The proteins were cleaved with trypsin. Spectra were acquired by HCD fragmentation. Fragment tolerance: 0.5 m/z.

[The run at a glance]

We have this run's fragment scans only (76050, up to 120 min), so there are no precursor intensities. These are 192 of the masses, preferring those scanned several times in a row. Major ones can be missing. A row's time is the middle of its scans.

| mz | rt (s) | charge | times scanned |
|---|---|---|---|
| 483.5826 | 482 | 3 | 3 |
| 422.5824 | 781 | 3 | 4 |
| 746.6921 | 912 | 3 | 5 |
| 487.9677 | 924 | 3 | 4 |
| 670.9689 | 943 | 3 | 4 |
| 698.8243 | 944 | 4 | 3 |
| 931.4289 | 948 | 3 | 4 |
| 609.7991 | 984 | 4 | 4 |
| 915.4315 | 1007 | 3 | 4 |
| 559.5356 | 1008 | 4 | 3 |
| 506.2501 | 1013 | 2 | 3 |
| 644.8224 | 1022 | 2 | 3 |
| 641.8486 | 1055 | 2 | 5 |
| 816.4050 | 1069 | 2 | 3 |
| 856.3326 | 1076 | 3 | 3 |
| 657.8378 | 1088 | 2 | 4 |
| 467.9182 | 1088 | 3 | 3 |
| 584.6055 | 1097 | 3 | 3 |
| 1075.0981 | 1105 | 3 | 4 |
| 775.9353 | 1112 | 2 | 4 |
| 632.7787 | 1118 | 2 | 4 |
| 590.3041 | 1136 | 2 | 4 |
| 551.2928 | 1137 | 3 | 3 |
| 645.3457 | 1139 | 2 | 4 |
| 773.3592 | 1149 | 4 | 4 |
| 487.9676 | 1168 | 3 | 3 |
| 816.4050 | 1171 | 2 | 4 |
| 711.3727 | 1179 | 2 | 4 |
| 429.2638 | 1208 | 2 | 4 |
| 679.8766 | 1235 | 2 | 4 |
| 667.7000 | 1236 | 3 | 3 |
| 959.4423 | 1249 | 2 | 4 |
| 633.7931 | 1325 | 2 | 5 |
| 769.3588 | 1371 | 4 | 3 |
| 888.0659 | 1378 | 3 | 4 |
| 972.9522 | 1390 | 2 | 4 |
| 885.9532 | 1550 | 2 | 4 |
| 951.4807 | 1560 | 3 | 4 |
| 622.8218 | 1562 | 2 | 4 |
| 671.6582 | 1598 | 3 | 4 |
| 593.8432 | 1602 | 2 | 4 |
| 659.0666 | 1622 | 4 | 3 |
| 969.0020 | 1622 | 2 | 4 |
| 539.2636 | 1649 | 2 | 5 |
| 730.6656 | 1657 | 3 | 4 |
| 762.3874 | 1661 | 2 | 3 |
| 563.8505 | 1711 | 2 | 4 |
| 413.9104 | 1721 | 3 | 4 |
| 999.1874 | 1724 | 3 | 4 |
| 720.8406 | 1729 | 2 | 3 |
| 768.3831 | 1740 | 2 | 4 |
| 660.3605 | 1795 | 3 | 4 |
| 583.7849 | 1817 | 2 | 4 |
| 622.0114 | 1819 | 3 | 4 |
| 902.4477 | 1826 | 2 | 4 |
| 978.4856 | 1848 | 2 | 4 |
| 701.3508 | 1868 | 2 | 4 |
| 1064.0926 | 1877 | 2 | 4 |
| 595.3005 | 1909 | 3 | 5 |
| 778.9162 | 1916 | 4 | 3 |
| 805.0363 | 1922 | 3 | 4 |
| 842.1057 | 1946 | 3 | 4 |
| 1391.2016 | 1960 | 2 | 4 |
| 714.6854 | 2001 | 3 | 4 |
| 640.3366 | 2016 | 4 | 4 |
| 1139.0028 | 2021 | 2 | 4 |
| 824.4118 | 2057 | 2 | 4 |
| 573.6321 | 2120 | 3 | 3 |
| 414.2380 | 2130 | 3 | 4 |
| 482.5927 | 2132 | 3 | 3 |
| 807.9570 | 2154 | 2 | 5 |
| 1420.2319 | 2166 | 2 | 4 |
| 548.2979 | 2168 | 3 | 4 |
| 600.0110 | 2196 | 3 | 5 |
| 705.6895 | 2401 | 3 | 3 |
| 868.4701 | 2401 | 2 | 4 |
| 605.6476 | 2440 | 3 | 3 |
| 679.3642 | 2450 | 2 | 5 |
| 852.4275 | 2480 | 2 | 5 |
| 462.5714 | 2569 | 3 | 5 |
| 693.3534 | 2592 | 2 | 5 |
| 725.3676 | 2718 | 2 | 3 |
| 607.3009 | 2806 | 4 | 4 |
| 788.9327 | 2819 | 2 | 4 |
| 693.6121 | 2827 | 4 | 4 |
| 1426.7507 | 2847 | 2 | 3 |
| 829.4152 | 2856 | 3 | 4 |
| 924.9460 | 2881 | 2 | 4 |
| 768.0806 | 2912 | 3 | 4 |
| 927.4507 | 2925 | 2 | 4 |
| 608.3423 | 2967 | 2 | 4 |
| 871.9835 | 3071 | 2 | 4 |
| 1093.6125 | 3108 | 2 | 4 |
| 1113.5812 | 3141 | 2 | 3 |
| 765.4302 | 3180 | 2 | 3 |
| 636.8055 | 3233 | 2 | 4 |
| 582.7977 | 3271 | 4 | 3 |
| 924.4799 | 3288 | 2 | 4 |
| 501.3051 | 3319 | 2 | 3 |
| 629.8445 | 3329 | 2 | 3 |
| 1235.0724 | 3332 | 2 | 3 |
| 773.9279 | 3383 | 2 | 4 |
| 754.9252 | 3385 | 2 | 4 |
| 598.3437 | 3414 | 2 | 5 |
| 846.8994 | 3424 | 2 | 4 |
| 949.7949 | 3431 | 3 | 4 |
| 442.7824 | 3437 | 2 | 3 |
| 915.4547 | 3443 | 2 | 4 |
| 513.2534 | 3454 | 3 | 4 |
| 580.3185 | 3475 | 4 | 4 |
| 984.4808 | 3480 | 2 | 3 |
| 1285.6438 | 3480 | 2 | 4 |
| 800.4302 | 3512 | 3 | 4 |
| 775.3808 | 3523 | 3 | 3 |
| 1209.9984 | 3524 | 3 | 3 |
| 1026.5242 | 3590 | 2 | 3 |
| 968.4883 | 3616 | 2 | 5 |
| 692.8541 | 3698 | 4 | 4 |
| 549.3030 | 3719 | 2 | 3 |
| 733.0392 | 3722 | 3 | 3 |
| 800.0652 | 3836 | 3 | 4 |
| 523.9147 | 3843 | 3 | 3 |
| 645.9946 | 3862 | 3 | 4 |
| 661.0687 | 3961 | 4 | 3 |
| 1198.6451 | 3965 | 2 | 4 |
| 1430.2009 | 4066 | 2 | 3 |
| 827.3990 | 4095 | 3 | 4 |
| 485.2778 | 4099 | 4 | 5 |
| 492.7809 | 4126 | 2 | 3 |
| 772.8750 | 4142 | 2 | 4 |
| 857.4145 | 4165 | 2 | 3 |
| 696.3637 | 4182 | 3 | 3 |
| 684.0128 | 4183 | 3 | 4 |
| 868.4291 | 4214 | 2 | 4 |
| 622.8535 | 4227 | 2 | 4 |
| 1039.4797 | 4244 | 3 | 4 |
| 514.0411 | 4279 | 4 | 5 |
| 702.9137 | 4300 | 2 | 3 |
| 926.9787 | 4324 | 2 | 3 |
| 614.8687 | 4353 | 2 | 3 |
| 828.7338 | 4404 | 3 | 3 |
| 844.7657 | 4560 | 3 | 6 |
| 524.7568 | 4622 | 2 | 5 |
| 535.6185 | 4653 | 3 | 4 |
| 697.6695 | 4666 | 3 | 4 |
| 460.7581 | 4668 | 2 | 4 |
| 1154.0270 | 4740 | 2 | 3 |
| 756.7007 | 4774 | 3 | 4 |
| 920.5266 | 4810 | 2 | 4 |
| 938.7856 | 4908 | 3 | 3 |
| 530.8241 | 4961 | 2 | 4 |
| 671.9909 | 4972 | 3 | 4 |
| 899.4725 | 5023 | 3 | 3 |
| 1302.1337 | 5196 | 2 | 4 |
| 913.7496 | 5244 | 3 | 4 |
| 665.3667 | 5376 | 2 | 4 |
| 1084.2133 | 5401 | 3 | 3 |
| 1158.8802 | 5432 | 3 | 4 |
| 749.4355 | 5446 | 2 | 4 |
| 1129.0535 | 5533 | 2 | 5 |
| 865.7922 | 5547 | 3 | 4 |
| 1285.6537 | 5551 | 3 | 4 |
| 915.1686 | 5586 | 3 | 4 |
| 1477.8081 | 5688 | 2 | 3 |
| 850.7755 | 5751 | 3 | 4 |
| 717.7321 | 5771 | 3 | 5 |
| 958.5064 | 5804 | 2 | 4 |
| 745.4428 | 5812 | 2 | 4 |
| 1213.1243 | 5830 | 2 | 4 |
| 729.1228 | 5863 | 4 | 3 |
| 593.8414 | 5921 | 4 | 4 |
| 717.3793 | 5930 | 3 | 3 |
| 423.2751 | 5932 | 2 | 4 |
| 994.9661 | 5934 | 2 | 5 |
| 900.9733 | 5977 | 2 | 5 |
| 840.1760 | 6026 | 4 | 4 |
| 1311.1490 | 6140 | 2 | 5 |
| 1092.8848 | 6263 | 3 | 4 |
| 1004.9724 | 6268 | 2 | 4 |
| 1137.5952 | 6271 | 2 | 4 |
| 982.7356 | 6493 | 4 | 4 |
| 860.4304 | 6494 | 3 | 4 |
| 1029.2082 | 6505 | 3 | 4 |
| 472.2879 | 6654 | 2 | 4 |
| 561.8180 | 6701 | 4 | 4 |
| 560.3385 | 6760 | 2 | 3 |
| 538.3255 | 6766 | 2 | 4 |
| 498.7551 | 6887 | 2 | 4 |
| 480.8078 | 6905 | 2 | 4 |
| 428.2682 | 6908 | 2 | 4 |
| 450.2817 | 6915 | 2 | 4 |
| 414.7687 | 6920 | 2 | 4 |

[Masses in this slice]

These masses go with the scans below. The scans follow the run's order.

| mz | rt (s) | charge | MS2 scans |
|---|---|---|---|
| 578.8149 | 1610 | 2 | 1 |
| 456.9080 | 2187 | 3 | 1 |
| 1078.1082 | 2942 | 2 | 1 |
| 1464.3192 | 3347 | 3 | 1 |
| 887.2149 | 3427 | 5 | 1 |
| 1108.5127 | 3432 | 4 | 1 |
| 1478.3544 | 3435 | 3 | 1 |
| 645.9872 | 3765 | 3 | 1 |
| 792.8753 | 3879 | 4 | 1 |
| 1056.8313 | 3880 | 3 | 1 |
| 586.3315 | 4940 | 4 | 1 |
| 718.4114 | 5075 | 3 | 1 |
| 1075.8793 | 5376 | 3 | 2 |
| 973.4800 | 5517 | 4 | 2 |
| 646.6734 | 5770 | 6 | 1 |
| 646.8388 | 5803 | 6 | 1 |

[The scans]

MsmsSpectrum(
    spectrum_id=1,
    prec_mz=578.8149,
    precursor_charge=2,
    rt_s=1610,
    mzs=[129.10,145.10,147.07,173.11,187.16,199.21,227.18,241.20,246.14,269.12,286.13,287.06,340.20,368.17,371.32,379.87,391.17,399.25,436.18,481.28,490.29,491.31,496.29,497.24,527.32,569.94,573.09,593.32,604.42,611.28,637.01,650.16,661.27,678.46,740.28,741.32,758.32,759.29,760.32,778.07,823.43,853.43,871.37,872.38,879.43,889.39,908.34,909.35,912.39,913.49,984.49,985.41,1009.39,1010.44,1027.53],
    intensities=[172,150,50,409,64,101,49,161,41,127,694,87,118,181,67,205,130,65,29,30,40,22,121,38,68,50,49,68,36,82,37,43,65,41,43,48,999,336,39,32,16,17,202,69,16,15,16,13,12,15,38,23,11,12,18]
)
Fragment matches: y3 = 391.17 | y4 = 490.29 | y6 = 661.27 | y7 = 758.32 | y7++ = 379.87 | y8 = 871.37 | y8++ = 436.18 | y9 = 984.49 | b2 = 173.11 | b3 = 286.13 | b4 = 399.25 | b5 = 496.29 | y7-H2O = 740.28 | y7-NH3 = 741.32 | y8-H2O = 853.43 | b3-NH3 = 269.12 | a2 = 145.10 | a4 = 371.32 | precursor-H2O++ = 569.94 | b5 13C = 497.24 | y7 13C = 759.29 | y8 13C = 872.38 | y9 13C = 985.41
Best candidate: TAIIPGNVKDE
Chance of being right: 0.99

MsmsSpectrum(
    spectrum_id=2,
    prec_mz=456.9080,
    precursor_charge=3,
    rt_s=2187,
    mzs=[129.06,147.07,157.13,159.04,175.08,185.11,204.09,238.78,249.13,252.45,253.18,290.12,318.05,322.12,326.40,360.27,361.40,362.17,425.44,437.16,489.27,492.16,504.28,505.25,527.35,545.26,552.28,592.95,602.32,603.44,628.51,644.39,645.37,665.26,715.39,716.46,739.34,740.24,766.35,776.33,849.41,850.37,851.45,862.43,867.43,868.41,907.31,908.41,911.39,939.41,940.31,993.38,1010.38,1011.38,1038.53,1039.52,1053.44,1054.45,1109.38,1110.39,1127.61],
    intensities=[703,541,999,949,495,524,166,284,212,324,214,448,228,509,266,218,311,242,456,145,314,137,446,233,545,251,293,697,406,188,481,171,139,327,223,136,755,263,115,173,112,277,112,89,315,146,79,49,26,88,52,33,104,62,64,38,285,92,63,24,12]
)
Fragment matches: y1 = 147.07 | y3 = 360.27 | y4 = 489.27 | y5 = 602.32 | y6 = 739.34 | y7 = 867.43 | y7+++ = 290.12 | y8 = 1053.44 | y8++ = 527.35 | y9++ = 592.95 | y10++ = 628.51 | b2 = 185.11 | y1-H2O = 129.06 | y7-H2O = 849.41 | y7-NH3 = 850.37 | b7-H2O = 862.43 | a2 = 157.13 | imm W = 159.04 | y5 13C = 603.44 | y6 13C = 740.24 | y7-NH3 13C = 851.45 | y7 13C = 868.41 | y8 13C = 1054.45
Best candidate: LAMWQHLENVK
Chance of being right: 0.99

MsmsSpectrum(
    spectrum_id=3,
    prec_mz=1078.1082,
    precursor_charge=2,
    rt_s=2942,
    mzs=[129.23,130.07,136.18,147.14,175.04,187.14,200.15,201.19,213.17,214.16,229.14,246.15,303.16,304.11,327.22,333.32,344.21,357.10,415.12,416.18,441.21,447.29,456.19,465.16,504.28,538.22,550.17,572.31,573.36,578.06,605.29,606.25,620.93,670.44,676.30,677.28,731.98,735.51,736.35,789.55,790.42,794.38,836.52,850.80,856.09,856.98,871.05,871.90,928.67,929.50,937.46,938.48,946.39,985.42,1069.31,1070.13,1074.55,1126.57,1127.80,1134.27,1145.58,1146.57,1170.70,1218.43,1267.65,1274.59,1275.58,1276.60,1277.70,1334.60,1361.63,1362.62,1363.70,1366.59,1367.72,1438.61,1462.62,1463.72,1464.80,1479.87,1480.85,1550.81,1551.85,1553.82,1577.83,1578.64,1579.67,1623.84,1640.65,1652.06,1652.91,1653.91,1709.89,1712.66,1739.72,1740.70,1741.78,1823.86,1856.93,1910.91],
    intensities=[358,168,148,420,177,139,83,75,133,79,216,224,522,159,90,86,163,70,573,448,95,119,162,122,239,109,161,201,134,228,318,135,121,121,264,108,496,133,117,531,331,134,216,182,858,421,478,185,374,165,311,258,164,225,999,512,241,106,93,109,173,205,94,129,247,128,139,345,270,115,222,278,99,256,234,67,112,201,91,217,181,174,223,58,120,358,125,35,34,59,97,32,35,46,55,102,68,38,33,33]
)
Fragment matches: y1 = 147.14 | y2 = 246.15 | y3 = 333.32 | y5 = 447.29 | y6 = 504.28 | y7 = 605.29 | y8 = 676.30 | y9 = 789.55 | y16++ = 794.38 | b2 = 213.17 | b3 = 327.22 | b4 = 456.19 | b6 = 670.44 | b11 = 1267.65 | b12 = 1366.59 | b13 = 1479.87 | b14 = 1550.81 | b15 = 1652.06 | y2-NH3 = 229.14 | a10 = 1126.57 | a15 = 1623.84 | precursor-H2O++ = 1069.31 | y7 13C = 606.25 | y8 13C = 677.28 | y9 13C = 790.42 | b12 13C = 1367.72 | b13 13C = 1480.85
Best candidate: VINELTEK[+42.0106]QGIVLATGGGSVK
Chance of being right: 0.40
Close rivals: none of these, 0.60

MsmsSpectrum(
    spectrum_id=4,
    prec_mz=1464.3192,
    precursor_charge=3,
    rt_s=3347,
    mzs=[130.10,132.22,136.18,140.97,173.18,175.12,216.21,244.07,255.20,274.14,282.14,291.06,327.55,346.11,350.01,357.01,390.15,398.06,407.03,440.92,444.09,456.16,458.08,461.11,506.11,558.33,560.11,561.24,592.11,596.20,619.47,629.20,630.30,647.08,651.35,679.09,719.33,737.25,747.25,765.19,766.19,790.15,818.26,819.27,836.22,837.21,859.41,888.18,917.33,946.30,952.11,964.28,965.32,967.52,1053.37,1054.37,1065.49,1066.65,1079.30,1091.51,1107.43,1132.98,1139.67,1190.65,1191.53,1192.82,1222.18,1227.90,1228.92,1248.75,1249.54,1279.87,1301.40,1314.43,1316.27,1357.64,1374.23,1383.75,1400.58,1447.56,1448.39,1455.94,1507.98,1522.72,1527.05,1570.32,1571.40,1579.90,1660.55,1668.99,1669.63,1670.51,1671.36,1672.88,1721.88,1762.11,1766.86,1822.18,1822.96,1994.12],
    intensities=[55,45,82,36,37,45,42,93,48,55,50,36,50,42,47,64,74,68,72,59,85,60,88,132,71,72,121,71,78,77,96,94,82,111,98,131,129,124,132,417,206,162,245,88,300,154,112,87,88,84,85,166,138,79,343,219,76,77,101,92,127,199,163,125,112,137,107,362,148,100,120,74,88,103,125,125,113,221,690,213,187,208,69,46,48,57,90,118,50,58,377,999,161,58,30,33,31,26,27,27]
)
Fragment matches: none made
Best candidate: unknown

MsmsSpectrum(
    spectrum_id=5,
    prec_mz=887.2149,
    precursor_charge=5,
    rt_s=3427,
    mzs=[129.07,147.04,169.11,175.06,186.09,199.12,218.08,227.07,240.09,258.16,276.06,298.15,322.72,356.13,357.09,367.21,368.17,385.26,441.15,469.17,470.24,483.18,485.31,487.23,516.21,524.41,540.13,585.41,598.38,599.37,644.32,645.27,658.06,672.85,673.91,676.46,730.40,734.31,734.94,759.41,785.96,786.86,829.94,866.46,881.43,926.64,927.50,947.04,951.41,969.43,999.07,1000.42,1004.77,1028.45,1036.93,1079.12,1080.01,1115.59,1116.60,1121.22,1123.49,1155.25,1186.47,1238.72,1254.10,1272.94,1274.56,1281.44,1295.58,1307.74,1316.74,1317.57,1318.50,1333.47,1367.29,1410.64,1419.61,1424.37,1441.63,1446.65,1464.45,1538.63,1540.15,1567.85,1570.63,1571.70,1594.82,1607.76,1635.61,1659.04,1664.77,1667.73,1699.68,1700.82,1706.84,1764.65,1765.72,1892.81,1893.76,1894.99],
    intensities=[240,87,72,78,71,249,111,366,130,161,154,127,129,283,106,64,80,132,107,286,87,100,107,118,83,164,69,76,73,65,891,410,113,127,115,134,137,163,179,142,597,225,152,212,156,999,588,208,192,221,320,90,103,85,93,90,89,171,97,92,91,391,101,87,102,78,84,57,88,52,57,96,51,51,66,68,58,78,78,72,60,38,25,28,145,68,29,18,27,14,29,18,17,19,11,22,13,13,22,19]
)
Fragment matches: y1 = 147.04 | y2 = 276.06 | y5 = 644.32 | y5++ = 322.72 | y6 = 759.41 | y9 = 1115.59 | y10 = 1186.47 | y12++ = 672.85 | y14 = 1570.63 | y14++ = 785.96 | y15 = 1699.68 | y20++ = 1121.22 | y22++ = 1254.10 | y25++ = 1441.63 | y26+++ = 999.07 | y30+++ = 1155.25 | b4 = 487.23 | b9 = 969.43 | b9++ = 485.31 | b11++ = 598.38 | b22++ = 1281.44 | b23++ = 1317.57 | b35+++ = 1295.58 | y1-H2O = 129.07 | b2-H2O = 240.09 | b3-H2O = 368.17 | b4-H2O = 469.17 | b8-NH3 = 881.43 | b9-H2O = 951.41 | b13-H2O = 1419.61 | b15-NH3 = 1664.77 | b2 or y2-H2O = 258.16 | y5 13C = 645.27 | y9 13C = 1116.60 | y14 13C = 1571.70 | y15 13C = 1700.82
Best candidate: EQKTPEGQAPEEIIMDQHEEIEAVEPEASAEQVDPRDEK isolated at M+1
Chance of being right: 0.75
Close rivals: EQKTPEGQAPEEIIMDQ[+0.9840]HEEIEAVEPEASAEQVDPRDEK, 0.15; none of these, 0.10

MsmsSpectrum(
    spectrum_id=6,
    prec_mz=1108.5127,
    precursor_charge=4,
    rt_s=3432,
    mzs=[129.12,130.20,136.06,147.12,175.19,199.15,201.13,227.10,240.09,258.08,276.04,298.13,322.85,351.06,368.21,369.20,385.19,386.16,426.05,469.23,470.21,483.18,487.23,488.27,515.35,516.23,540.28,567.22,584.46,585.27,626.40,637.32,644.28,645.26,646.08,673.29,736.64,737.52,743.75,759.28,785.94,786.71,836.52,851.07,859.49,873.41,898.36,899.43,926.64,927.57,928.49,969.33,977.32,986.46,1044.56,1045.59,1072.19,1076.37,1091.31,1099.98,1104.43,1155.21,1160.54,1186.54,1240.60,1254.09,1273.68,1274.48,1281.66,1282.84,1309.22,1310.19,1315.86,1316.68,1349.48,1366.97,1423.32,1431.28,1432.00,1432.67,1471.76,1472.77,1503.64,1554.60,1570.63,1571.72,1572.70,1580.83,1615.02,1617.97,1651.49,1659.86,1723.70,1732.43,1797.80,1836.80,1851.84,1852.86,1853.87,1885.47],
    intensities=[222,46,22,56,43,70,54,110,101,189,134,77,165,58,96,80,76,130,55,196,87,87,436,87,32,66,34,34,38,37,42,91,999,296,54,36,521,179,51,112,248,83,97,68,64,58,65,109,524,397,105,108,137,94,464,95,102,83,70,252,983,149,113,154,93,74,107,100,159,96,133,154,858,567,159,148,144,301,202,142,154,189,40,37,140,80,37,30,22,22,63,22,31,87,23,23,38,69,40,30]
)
Fragment matches: y1 = 147.12 | y2 = 276.04 | y5 = 644.28 | y5++ = 322.85 | y6 = 759.28 | y8 = 986.46 | y10 = 1186.54 | y11 = 1273.68 | y11++ = 637.32 | y14 = 1570.63 | y14++ = 785.94 | y22++ = 1254.09 | y22+++ = 836.52 | y27++ = 1554.60 | y30+++ = 1155.21 | y33+++ = 1240.60 | y35+++ = 1315.86 | y36+++ = 1349.48 | b2 = 258.08 | b3 = 386.16 | b4 = 487.23 | b5 = 584.46 | b8 = 898.36 | b9 = 969.33 | b20++ = 1160.54 | b22++ = 1281.66 | b25++ = 1431.28 | b33++ = 1836.80 | y1-H2O = 129.12 | y5-H2O = 626.40 | y17-H2O = 1851.84 | y17-NH3 = 1852.86 | b2-H2O = 240.09 | b3-H2O = 368.21 | b4-H2O = 469.23 | b5-NH3 = 567.22 | b34-H2O++ = 1885.47 | precursor-H2O++++ = 1104.43 | b4 13C = 488.27 | y5 13C = 645.26 | y11 13C = 1274.48 | y14 13C = 1571.72 | y17-NH3 13C = 1853.87
Best candidate: EQKTPEGQAPEEIIMDQHEEIEAVEPEASAEQVDPRDEK
Chance of being right: 0.98

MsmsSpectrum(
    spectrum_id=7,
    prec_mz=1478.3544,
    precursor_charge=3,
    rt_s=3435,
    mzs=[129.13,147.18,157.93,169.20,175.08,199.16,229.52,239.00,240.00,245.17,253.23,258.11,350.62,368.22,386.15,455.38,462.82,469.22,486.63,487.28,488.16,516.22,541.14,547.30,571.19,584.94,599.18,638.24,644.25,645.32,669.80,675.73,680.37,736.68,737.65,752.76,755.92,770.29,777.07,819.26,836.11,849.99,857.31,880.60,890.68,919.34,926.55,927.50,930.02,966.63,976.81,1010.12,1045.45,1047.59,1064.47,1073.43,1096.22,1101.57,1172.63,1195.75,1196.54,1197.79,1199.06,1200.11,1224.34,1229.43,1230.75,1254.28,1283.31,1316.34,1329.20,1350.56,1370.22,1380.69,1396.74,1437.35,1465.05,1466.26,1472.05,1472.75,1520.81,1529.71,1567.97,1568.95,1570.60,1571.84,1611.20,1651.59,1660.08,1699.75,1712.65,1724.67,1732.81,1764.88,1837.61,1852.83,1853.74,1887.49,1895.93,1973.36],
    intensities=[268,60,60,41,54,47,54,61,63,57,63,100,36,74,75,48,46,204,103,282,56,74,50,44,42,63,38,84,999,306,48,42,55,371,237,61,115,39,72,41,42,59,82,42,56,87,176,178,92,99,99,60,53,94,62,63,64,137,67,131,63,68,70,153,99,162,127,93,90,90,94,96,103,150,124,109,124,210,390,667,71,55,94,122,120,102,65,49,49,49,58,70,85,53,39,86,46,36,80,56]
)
Fragment matches: y1 = 147.18 | y4 = 547.30 | y5 = 644.25 | y14 = 1570.60 | y15 = 1699.75 | y22++ = 1254.28 | y34+++ = 1283.31 | b3 = 386.15 | b4 = 487.28 | b7 = 770.29 | b19++ = 1096.22 | y1-H2O = 129.13 | y17-NH3 = 1852.83 | b2-H2O = 240.00 | b3-H2O = 368.22 | b4-H2O = 469.22 | b2 or y2-H2O = 258.11 | y19-H2O++ or b28-H2O+++ = 1047.59 | precursor-H2O+++ = 1472.05 | b4 13C = 488.16 | y5 13C = 645.32 | y17-NH3 13C = 1853.74
Best candidate: EQKTPEGQAPEEIIMDQHEEIEAVEPEASAEQVDPRDEK isolated at M+2
Chance of being right: 0.85
Close rivals: none of these, 0.15

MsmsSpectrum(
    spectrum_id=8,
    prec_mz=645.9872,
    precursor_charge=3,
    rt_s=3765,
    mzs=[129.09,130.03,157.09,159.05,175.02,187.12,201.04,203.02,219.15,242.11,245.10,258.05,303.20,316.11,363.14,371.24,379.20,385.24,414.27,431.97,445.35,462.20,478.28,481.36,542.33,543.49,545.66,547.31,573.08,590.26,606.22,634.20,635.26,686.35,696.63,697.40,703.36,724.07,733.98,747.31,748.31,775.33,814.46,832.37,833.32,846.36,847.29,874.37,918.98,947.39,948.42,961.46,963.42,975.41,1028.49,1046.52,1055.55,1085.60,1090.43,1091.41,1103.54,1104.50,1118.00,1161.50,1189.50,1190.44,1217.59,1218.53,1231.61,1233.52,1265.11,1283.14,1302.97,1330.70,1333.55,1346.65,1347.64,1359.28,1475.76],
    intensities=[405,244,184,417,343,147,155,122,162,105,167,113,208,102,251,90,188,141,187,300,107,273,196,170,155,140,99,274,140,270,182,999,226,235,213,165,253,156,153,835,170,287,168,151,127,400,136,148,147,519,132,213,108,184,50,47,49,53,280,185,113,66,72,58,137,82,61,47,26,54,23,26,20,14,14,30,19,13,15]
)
Fragment matches: y1 = 175.02 | y2 = 303.20 | y3 = 431.97 | y5 = 634.20 | y6 = 747.31 | y7 = 846.36 | y8 = 975.41 | y9 = 1161.50 | b3++ = 203.02 | b7 = 775.33 | b8 = 961.46 | b8++ = 481.36 | b9 = 1090.43 | b9++ = 545.66 | b10 = 1189.50 | y1-H2O = 157.09 | b2-H2O = 258.05 | y4 or a5 = 547.31 | b12-H2O++ or b6-H2O = 686.35 | imm W = 159.05 | y5 13C = 635.26 | y6 13C = 748.31 | y7 13C = 847.29 | b9 13C = 1091.41 | b10 13C = 1190.44
Best candidate: FKEVAEAWEVLSDEQR
Chance of being right: 0.98

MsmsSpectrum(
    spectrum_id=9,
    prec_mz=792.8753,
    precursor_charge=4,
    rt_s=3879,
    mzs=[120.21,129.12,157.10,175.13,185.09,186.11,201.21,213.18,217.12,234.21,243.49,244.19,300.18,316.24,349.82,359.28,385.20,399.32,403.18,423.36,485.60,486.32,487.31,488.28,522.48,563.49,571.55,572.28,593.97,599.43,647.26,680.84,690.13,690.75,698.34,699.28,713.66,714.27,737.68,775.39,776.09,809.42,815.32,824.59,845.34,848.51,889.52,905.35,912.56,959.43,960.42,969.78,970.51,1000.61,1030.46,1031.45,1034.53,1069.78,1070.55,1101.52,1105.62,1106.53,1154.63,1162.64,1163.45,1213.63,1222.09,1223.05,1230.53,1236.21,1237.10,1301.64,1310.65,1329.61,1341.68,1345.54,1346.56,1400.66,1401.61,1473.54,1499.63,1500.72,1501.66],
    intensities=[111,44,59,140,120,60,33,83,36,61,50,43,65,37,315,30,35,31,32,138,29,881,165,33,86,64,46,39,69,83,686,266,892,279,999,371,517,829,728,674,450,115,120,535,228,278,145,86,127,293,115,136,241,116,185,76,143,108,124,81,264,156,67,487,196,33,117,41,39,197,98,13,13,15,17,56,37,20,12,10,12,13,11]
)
Fragment matches: y1 = 175.13 | y4 = 486.32 | y6 = 698.34 | y6++ = 349.82 | y7 = 845.34 | y7++ = 423.36 | y8 = 959.43 | y9 = 1030.46 | y10 = 1101.52 | y11 = 1230.53 | y12 = 1345.54 | b13+++ = 522.48 | b14++ = 848.51 | b15++ = 912.56 | b16+++ = 647.26 | b17++ = 1034.53 | b17+++ = 690.13 | b18+++ = 713.66 | b19++ = 1105.62 | b20++ = 1162.64 | b20+++ = 775.39 | b21++ = 1236.21 | b21+++ = 824.59 | y1-H2O = 157.10 | y13++ or b19+++ = 737.68 | imm F = 120.21 | y4 13C = 487.31 | y6 13C = 699.28 | y8 13C = 960.42 | y9 13C = 1031.45 | y12 13C = 1346.56
Best candidate: NQLRDEVDRTVTHMQDEAANFPDPVDR
Chance of being right: 0.99

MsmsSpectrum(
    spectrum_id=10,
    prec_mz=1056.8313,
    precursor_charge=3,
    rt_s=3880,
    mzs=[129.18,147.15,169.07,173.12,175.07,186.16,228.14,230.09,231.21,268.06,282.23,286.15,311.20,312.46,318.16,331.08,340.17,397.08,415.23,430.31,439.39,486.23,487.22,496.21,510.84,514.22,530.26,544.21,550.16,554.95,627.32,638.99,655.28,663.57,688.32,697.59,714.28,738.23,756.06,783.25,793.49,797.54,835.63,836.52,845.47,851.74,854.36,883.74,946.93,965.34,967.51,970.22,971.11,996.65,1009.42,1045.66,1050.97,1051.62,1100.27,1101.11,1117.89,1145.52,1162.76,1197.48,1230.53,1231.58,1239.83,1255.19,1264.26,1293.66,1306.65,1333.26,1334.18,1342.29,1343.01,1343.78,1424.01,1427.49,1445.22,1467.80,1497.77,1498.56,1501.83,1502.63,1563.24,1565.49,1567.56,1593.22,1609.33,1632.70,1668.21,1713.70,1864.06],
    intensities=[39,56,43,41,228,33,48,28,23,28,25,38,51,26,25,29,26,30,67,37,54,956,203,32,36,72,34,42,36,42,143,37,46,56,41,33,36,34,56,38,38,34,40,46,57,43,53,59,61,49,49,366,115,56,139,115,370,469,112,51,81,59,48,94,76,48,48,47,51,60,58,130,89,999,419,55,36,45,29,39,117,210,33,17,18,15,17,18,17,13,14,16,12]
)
The same neutral mass as scan 9, in a different charge state and at about the same time. Shared peaks include that scan's y1, y4, y7 and y11.
Fragment matches: y1 = 175.07 | y4 = 486.23 | y7 = 845.47 | y11 = 1230.53 | y19++ = 1100.27 | b5 = 627.32 | b16++ = 970.22 | b23++ = 1342.29 | b26++ = 1497.77 | b6-H2O = 738.23 | b23-H2O++ = 1333.26 | precursor-H2O+++ = 1050.97 | y4 13C = 487.22 | y11 13C = 1231.58
Best candidate: NQLRDEVDRTVTHMQDEAANFPDPVDR
Chance of being right: 0.90

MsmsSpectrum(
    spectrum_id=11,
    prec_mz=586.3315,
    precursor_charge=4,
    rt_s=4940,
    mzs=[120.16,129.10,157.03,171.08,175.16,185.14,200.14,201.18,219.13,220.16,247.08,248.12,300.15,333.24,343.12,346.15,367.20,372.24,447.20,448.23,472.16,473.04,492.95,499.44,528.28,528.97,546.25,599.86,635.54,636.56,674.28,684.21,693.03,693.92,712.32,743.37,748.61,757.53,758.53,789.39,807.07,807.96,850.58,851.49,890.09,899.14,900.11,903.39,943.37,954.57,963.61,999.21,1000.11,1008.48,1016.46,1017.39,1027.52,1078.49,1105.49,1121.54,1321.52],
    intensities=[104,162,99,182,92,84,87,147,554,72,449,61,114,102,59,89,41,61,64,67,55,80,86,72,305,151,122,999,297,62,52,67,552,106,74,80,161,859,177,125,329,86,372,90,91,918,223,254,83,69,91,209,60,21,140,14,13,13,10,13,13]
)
Fragment matches: y1 = 175.16 | y8++ = 492.95 | y12++ = 693.03 | y13++ = 757.53 | y14++ = 807.07 | y15++ = 850.58 | y16++ = 899.14 | y16+++ = 599.86 | y17++ = 963.61 | y18++ = 999.21 | b2 = 247.08 | b3 = 346.15 | b5 = 546.25 | y1-H2O = 157.03 | y16-H2O++ = 890.09 | y17-H2O++ = 954.57 | b7-H2O = 712.32 | a2 = 219.13 | y11++ or b12-H2O++ = 635.54 | y20+++ or y13-H2O++ = 748.61 | imm F = 120.16
Best candidate: VFVAEPSVEDTIAILRGLKER
Chance of being right: 0.99

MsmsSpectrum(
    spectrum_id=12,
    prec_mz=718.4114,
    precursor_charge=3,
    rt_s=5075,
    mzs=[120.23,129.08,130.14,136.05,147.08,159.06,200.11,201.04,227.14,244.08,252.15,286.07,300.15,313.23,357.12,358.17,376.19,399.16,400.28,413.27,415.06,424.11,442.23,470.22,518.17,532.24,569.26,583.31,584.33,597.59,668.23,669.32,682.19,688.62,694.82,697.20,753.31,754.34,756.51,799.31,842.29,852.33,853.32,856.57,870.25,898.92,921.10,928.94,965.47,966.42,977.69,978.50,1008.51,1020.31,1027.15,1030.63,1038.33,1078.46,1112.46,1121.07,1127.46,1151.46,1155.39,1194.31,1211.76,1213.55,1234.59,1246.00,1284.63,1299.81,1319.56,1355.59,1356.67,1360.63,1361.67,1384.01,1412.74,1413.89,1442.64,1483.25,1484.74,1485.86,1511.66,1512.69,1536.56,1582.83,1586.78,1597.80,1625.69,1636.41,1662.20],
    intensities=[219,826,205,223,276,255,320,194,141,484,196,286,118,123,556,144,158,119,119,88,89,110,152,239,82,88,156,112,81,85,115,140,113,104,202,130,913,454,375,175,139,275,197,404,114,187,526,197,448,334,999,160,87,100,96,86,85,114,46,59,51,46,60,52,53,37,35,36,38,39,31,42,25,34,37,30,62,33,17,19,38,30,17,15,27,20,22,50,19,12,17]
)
Fragment matches: y1 = 147.08 | y3 = 357.12 | y4++ = 244.08 | y5++ = 300.15 | y7 = 842.29 | y12 = 1412.74 | y13++ = 756.51 | y15++ = 856.57 | y16++ = 921.10 | y17++ = 977.69 | y18+++ = 694.82 | b2 = 200.11 | b3 = 313.23 | b4 = 442.23 | b8 = 870.25 | b16++ = 898.92 | y1-H2O = 129.08 | y6-NH3 = 669.32 | b4-H2O = 424.11 | b8-H2O = 852.33 | y3 13C = 358.17 | y12 13C = 1413.89
Best candidate: AKLESLVEDLVNRSIEPLK
Chance of being right: 0.99

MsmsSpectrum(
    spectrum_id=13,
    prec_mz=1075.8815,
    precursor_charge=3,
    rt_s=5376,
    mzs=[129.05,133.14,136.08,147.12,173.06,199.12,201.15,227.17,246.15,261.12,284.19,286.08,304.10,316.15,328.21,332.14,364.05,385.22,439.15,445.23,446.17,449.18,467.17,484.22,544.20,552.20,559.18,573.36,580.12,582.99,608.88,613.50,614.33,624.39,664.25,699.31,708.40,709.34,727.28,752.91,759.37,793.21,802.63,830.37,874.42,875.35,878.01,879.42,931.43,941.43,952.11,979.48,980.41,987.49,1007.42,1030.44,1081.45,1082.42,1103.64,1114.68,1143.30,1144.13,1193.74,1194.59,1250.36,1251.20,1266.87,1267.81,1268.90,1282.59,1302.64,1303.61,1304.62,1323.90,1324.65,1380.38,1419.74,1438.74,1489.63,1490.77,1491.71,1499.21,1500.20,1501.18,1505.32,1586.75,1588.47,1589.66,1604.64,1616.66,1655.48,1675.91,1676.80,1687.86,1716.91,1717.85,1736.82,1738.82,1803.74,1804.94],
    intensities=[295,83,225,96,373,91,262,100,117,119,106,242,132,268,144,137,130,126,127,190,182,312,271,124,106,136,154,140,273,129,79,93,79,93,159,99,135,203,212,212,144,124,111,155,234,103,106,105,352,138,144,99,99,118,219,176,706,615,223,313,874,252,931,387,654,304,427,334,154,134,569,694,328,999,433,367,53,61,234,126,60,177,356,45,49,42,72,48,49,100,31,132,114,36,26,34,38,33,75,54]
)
Fragment matches: y1 = 147.12 | y4 = 332.14 | y5 = 445.23 | y6 = 573.36 | y8 = 830.37 | y9 = 931.43 | y10 = 1030.44 | y14 = 1489.63 | y16 = 1675.91 | y17 = 1803.74 | y18++ = 952.11 | y21++ = 1114.68 | y22++ = 1143.30 | y23++ = 1193.74 | y24++ = 1250.36 | y25++ = 1323.90 | y26++ = 1380.38 | b3 = 304.10 | b4 = 467.17 | b5 = 580.12 | b6 = 727.28 | b8 = 941.43 | b16 = 1736.82 | y1-H2O = 129.05 | y2-NH3 = 201.15 | b2-H2O = 199.12 | b3-H2O = 286.08 | b4-H2O = 449.18 | b6-H2O = 709.34 | b26-H2O++ = 1438.74 | a4 = 439.15 | a5 = 552.20 | a6 = 699.31 | imm Y = 136.08 | y14 13C = 1490.77 | y16 13C = 1676.80 | y17 13C = 1804.94
Best candidate: DTSYLFITGPEVVKSVTNEDVTQEQLGGAK
Chance of being right: 0.99

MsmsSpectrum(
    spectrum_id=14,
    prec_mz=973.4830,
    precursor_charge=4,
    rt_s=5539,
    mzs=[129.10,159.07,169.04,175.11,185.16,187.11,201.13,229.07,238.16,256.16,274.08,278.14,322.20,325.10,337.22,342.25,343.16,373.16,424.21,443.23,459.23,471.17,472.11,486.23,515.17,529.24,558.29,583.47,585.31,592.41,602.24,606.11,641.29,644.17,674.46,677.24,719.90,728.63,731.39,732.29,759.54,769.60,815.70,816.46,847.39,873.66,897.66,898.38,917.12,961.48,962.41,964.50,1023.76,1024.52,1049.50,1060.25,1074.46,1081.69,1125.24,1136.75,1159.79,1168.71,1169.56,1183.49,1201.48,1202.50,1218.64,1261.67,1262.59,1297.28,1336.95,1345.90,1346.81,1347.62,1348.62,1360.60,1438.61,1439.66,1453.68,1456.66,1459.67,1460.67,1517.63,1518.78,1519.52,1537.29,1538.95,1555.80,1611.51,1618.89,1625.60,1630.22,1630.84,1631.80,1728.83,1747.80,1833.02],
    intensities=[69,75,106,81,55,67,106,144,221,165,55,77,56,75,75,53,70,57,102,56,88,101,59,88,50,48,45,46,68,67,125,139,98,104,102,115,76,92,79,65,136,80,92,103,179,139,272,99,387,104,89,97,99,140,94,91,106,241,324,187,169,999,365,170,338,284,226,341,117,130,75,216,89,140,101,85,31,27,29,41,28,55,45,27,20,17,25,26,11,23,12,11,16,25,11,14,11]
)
Fragment matches: y1 = 175.11 | y2 = 322.20 | y3 = 459.23 | y4 = 606.11 | y5 = 677.24 | y7 = 847.39 | y7++ = 424.21 | y8 = 962.41 | y10++ = 602.24 | y12 = 1347.62 | y12++ = 674.46 | y13 = 1460.67 | y14++ = 759.54 | y15 = 1630.84 | y16++ = 873.66 | y17++ = 917.12 | y20++ = 1081.69 | y21++ = 1125.24 | y22++ = 1168.71 | y24++ = 1261.67 | y25++ = 1297.28 | y26++ = 1345.90 | y26+++ = 897.66 | b2 = 229.07 | b3 = 342.25 | b4 = 471.17 | b11 = 1201.48 | b14 = 1456.66 | b15 = 1555.80 | b11-H2O = 1183.49 | b14-H2O = 1438.61 | a2 = 201.13 | a4 = 443.23 | b11 13C = 1202.50 | y12 13C = 1348.62
Best candidate: LDLEEKEGSLSPASVSSDTLSDLGISGLQDGLAFHM[+15.9949]R
Chance of being right: 0.99

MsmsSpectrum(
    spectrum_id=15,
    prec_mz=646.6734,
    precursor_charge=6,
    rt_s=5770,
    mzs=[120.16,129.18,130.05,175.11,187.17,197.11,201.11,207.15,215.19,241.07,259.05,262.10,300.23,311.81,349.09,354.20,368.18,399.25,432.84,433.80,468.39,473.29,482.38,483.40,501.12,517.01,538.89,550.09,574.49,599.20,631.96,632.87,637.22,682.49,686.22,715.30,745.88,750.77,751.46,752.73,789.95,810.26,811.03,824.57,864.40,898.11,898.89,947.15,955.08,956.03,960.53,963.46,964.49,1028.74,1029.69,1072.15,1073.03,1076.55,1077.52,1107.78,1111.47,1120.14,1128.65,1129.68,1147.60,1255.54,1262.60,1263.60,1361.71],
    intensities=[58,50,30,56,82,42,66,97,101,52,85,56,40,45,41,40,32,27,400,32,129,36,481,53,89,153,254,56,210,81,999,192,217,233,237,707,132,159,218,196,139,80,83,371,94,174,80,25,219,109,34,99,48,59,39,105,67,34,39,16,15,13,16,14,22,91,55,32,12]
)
Fragment matches: y1 = 175.11 | y9++ = 517.01 | y12++ = 682.49 | y13++ = 750.77 | y14++ = 824.57 | y15++ = 898.11 | y16++ = 955.08 | y17++ = 1028.74 | y17+++ = 686.22 | y18++ = 1072.15 | y18+++ = 715.30 | y19+++ = 752.73 | b6++ = 311.81 | b7++ = 368.18 | b8 = 864.40 | b8++ = 432.84 | b9 = 963.46 | b9++ = 482.38 | b10 = 1076.55 | b10++ = 538.89 | b12 = 1262.60 | b12++ = 631.96 | b13 = 1361.71 | b14++ = 745.88 | b11++ or y10++ = 574.49 | imm F = 120.16 | b9 13C = 964.49 | b12 13C = 1263.60
Best candidate: SGLRHAIEVLADVEEISFNFFHSEDVVRHPVVAR
Chance of being right: 0.99

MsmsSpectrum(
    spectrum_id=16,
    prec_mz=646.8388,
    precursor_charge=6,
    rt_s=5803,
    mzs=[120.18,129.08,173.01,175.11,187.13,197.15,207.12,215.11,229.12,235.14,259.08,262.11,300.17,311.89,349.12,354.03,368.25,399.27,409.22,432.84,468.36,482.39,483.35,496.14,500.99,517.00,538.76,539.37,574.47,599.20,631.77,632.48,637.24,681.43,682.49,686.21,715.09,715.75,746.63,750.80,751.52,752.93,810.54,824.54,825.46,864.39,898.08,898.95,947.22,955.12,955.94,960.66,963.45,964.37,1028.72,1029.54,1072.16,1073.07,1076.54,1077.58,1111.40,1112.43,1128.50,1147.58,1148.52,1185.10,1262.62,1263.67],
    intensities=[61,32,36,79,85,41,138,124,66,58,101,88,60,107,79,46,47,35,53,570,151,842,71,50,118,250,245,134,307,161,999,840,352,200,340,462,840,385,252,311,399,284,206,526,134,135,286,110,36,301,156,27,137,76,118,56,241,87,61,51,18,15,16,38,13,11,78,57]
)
Fragment matches: y1 = 175.11 | y9++ = 517.00 | y12++ = 682.49 | y13++ = 750.80 | y14++ = 824.54 | y15++ = 898.08 | y16++ = 955.12 | y17++ = 1028.72 | y17+++ = 686.21 | y18++ = 1072.16 | y18+++ = 715.09 | y19+++ = 752.93 | b6++ = 311.89 | b7++ = 368.25 | b8 = 864.39 | b8++ = 432.84 | b9 = 963.45 | b9++ = 482.39 | b10 = 1076.54 | b10++ = 538.76 | b12 = 1262.62 | b12++ = 631.77 | b13++ = 681.43 | b15++ = 810.54 | y2-NH3 = 229.12 | b11++ or y10++ = 574.47 | imm F = 120.18 | b9 13C = 964.37 | b10 13C = 1077.58 | b12 13C = 1263.67
Best candidate: SGLRHAIEVLADVEEISFNFFHSEDVVRHPVVAR isolated at M+1
Chance of being right: 0.90

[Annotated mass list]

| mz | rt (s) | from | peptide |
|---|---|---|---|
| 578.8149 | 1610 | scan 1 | TAIIPGNVKDE |
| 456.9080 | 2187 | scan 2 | LAMWQHLENVK |
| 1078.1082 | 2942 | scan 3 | VINELTEK[+42.0106]QGIVLATGGGSVK (only a guess) |
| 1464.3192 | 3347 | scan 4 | unknown |
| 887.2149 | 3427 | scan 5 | EQKTPEGQAPEEIIMDQHEEIEAVEPEASAEQVDPRDEK isolated at M+1 (modification uncertain) |
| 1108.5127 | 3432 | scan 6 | EQKTPEGQAPEEIIMDQHEEIEAVEPEASAEQVDPRDEK |
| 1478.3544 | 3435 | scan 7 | EQKTPEGQAPEEIIMDQHEEIEAVEPEASAEQVDPRDEK isolated at M+2 |
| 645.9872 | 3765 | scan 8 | FKEVAEAWEVLSDEQR |
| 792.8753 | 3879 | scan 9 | NQLRDEVDRTVTHMQDEAANFPDPVDR |
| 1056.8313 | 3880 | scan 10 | NQLRDEVDRTVTHMQDEAANFPDPVDR |
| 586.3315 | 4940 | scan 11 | VFVAEPSVEDTIAILRGLKER |
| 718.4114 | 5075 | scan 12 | AKLESLVEDLVNRSIEPLK |
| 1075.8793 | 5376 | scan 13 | DTSYLFITGPEVVKSVTNEDVTQEQLGGAK |
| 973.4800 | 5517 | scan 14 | LDLEEKEGSLSPASVSSDTLSDLGISGLQDGLAFHM[+15.9949]R |
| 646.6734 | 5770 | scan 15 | SGLRHAIEVLADVEEISFNFFHSEDVVRHPVVAR |
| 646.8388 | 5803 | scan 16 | SGLRHAIEVLADVEEISFNFFHSEDVVRHPVVAR isolated at M+1 |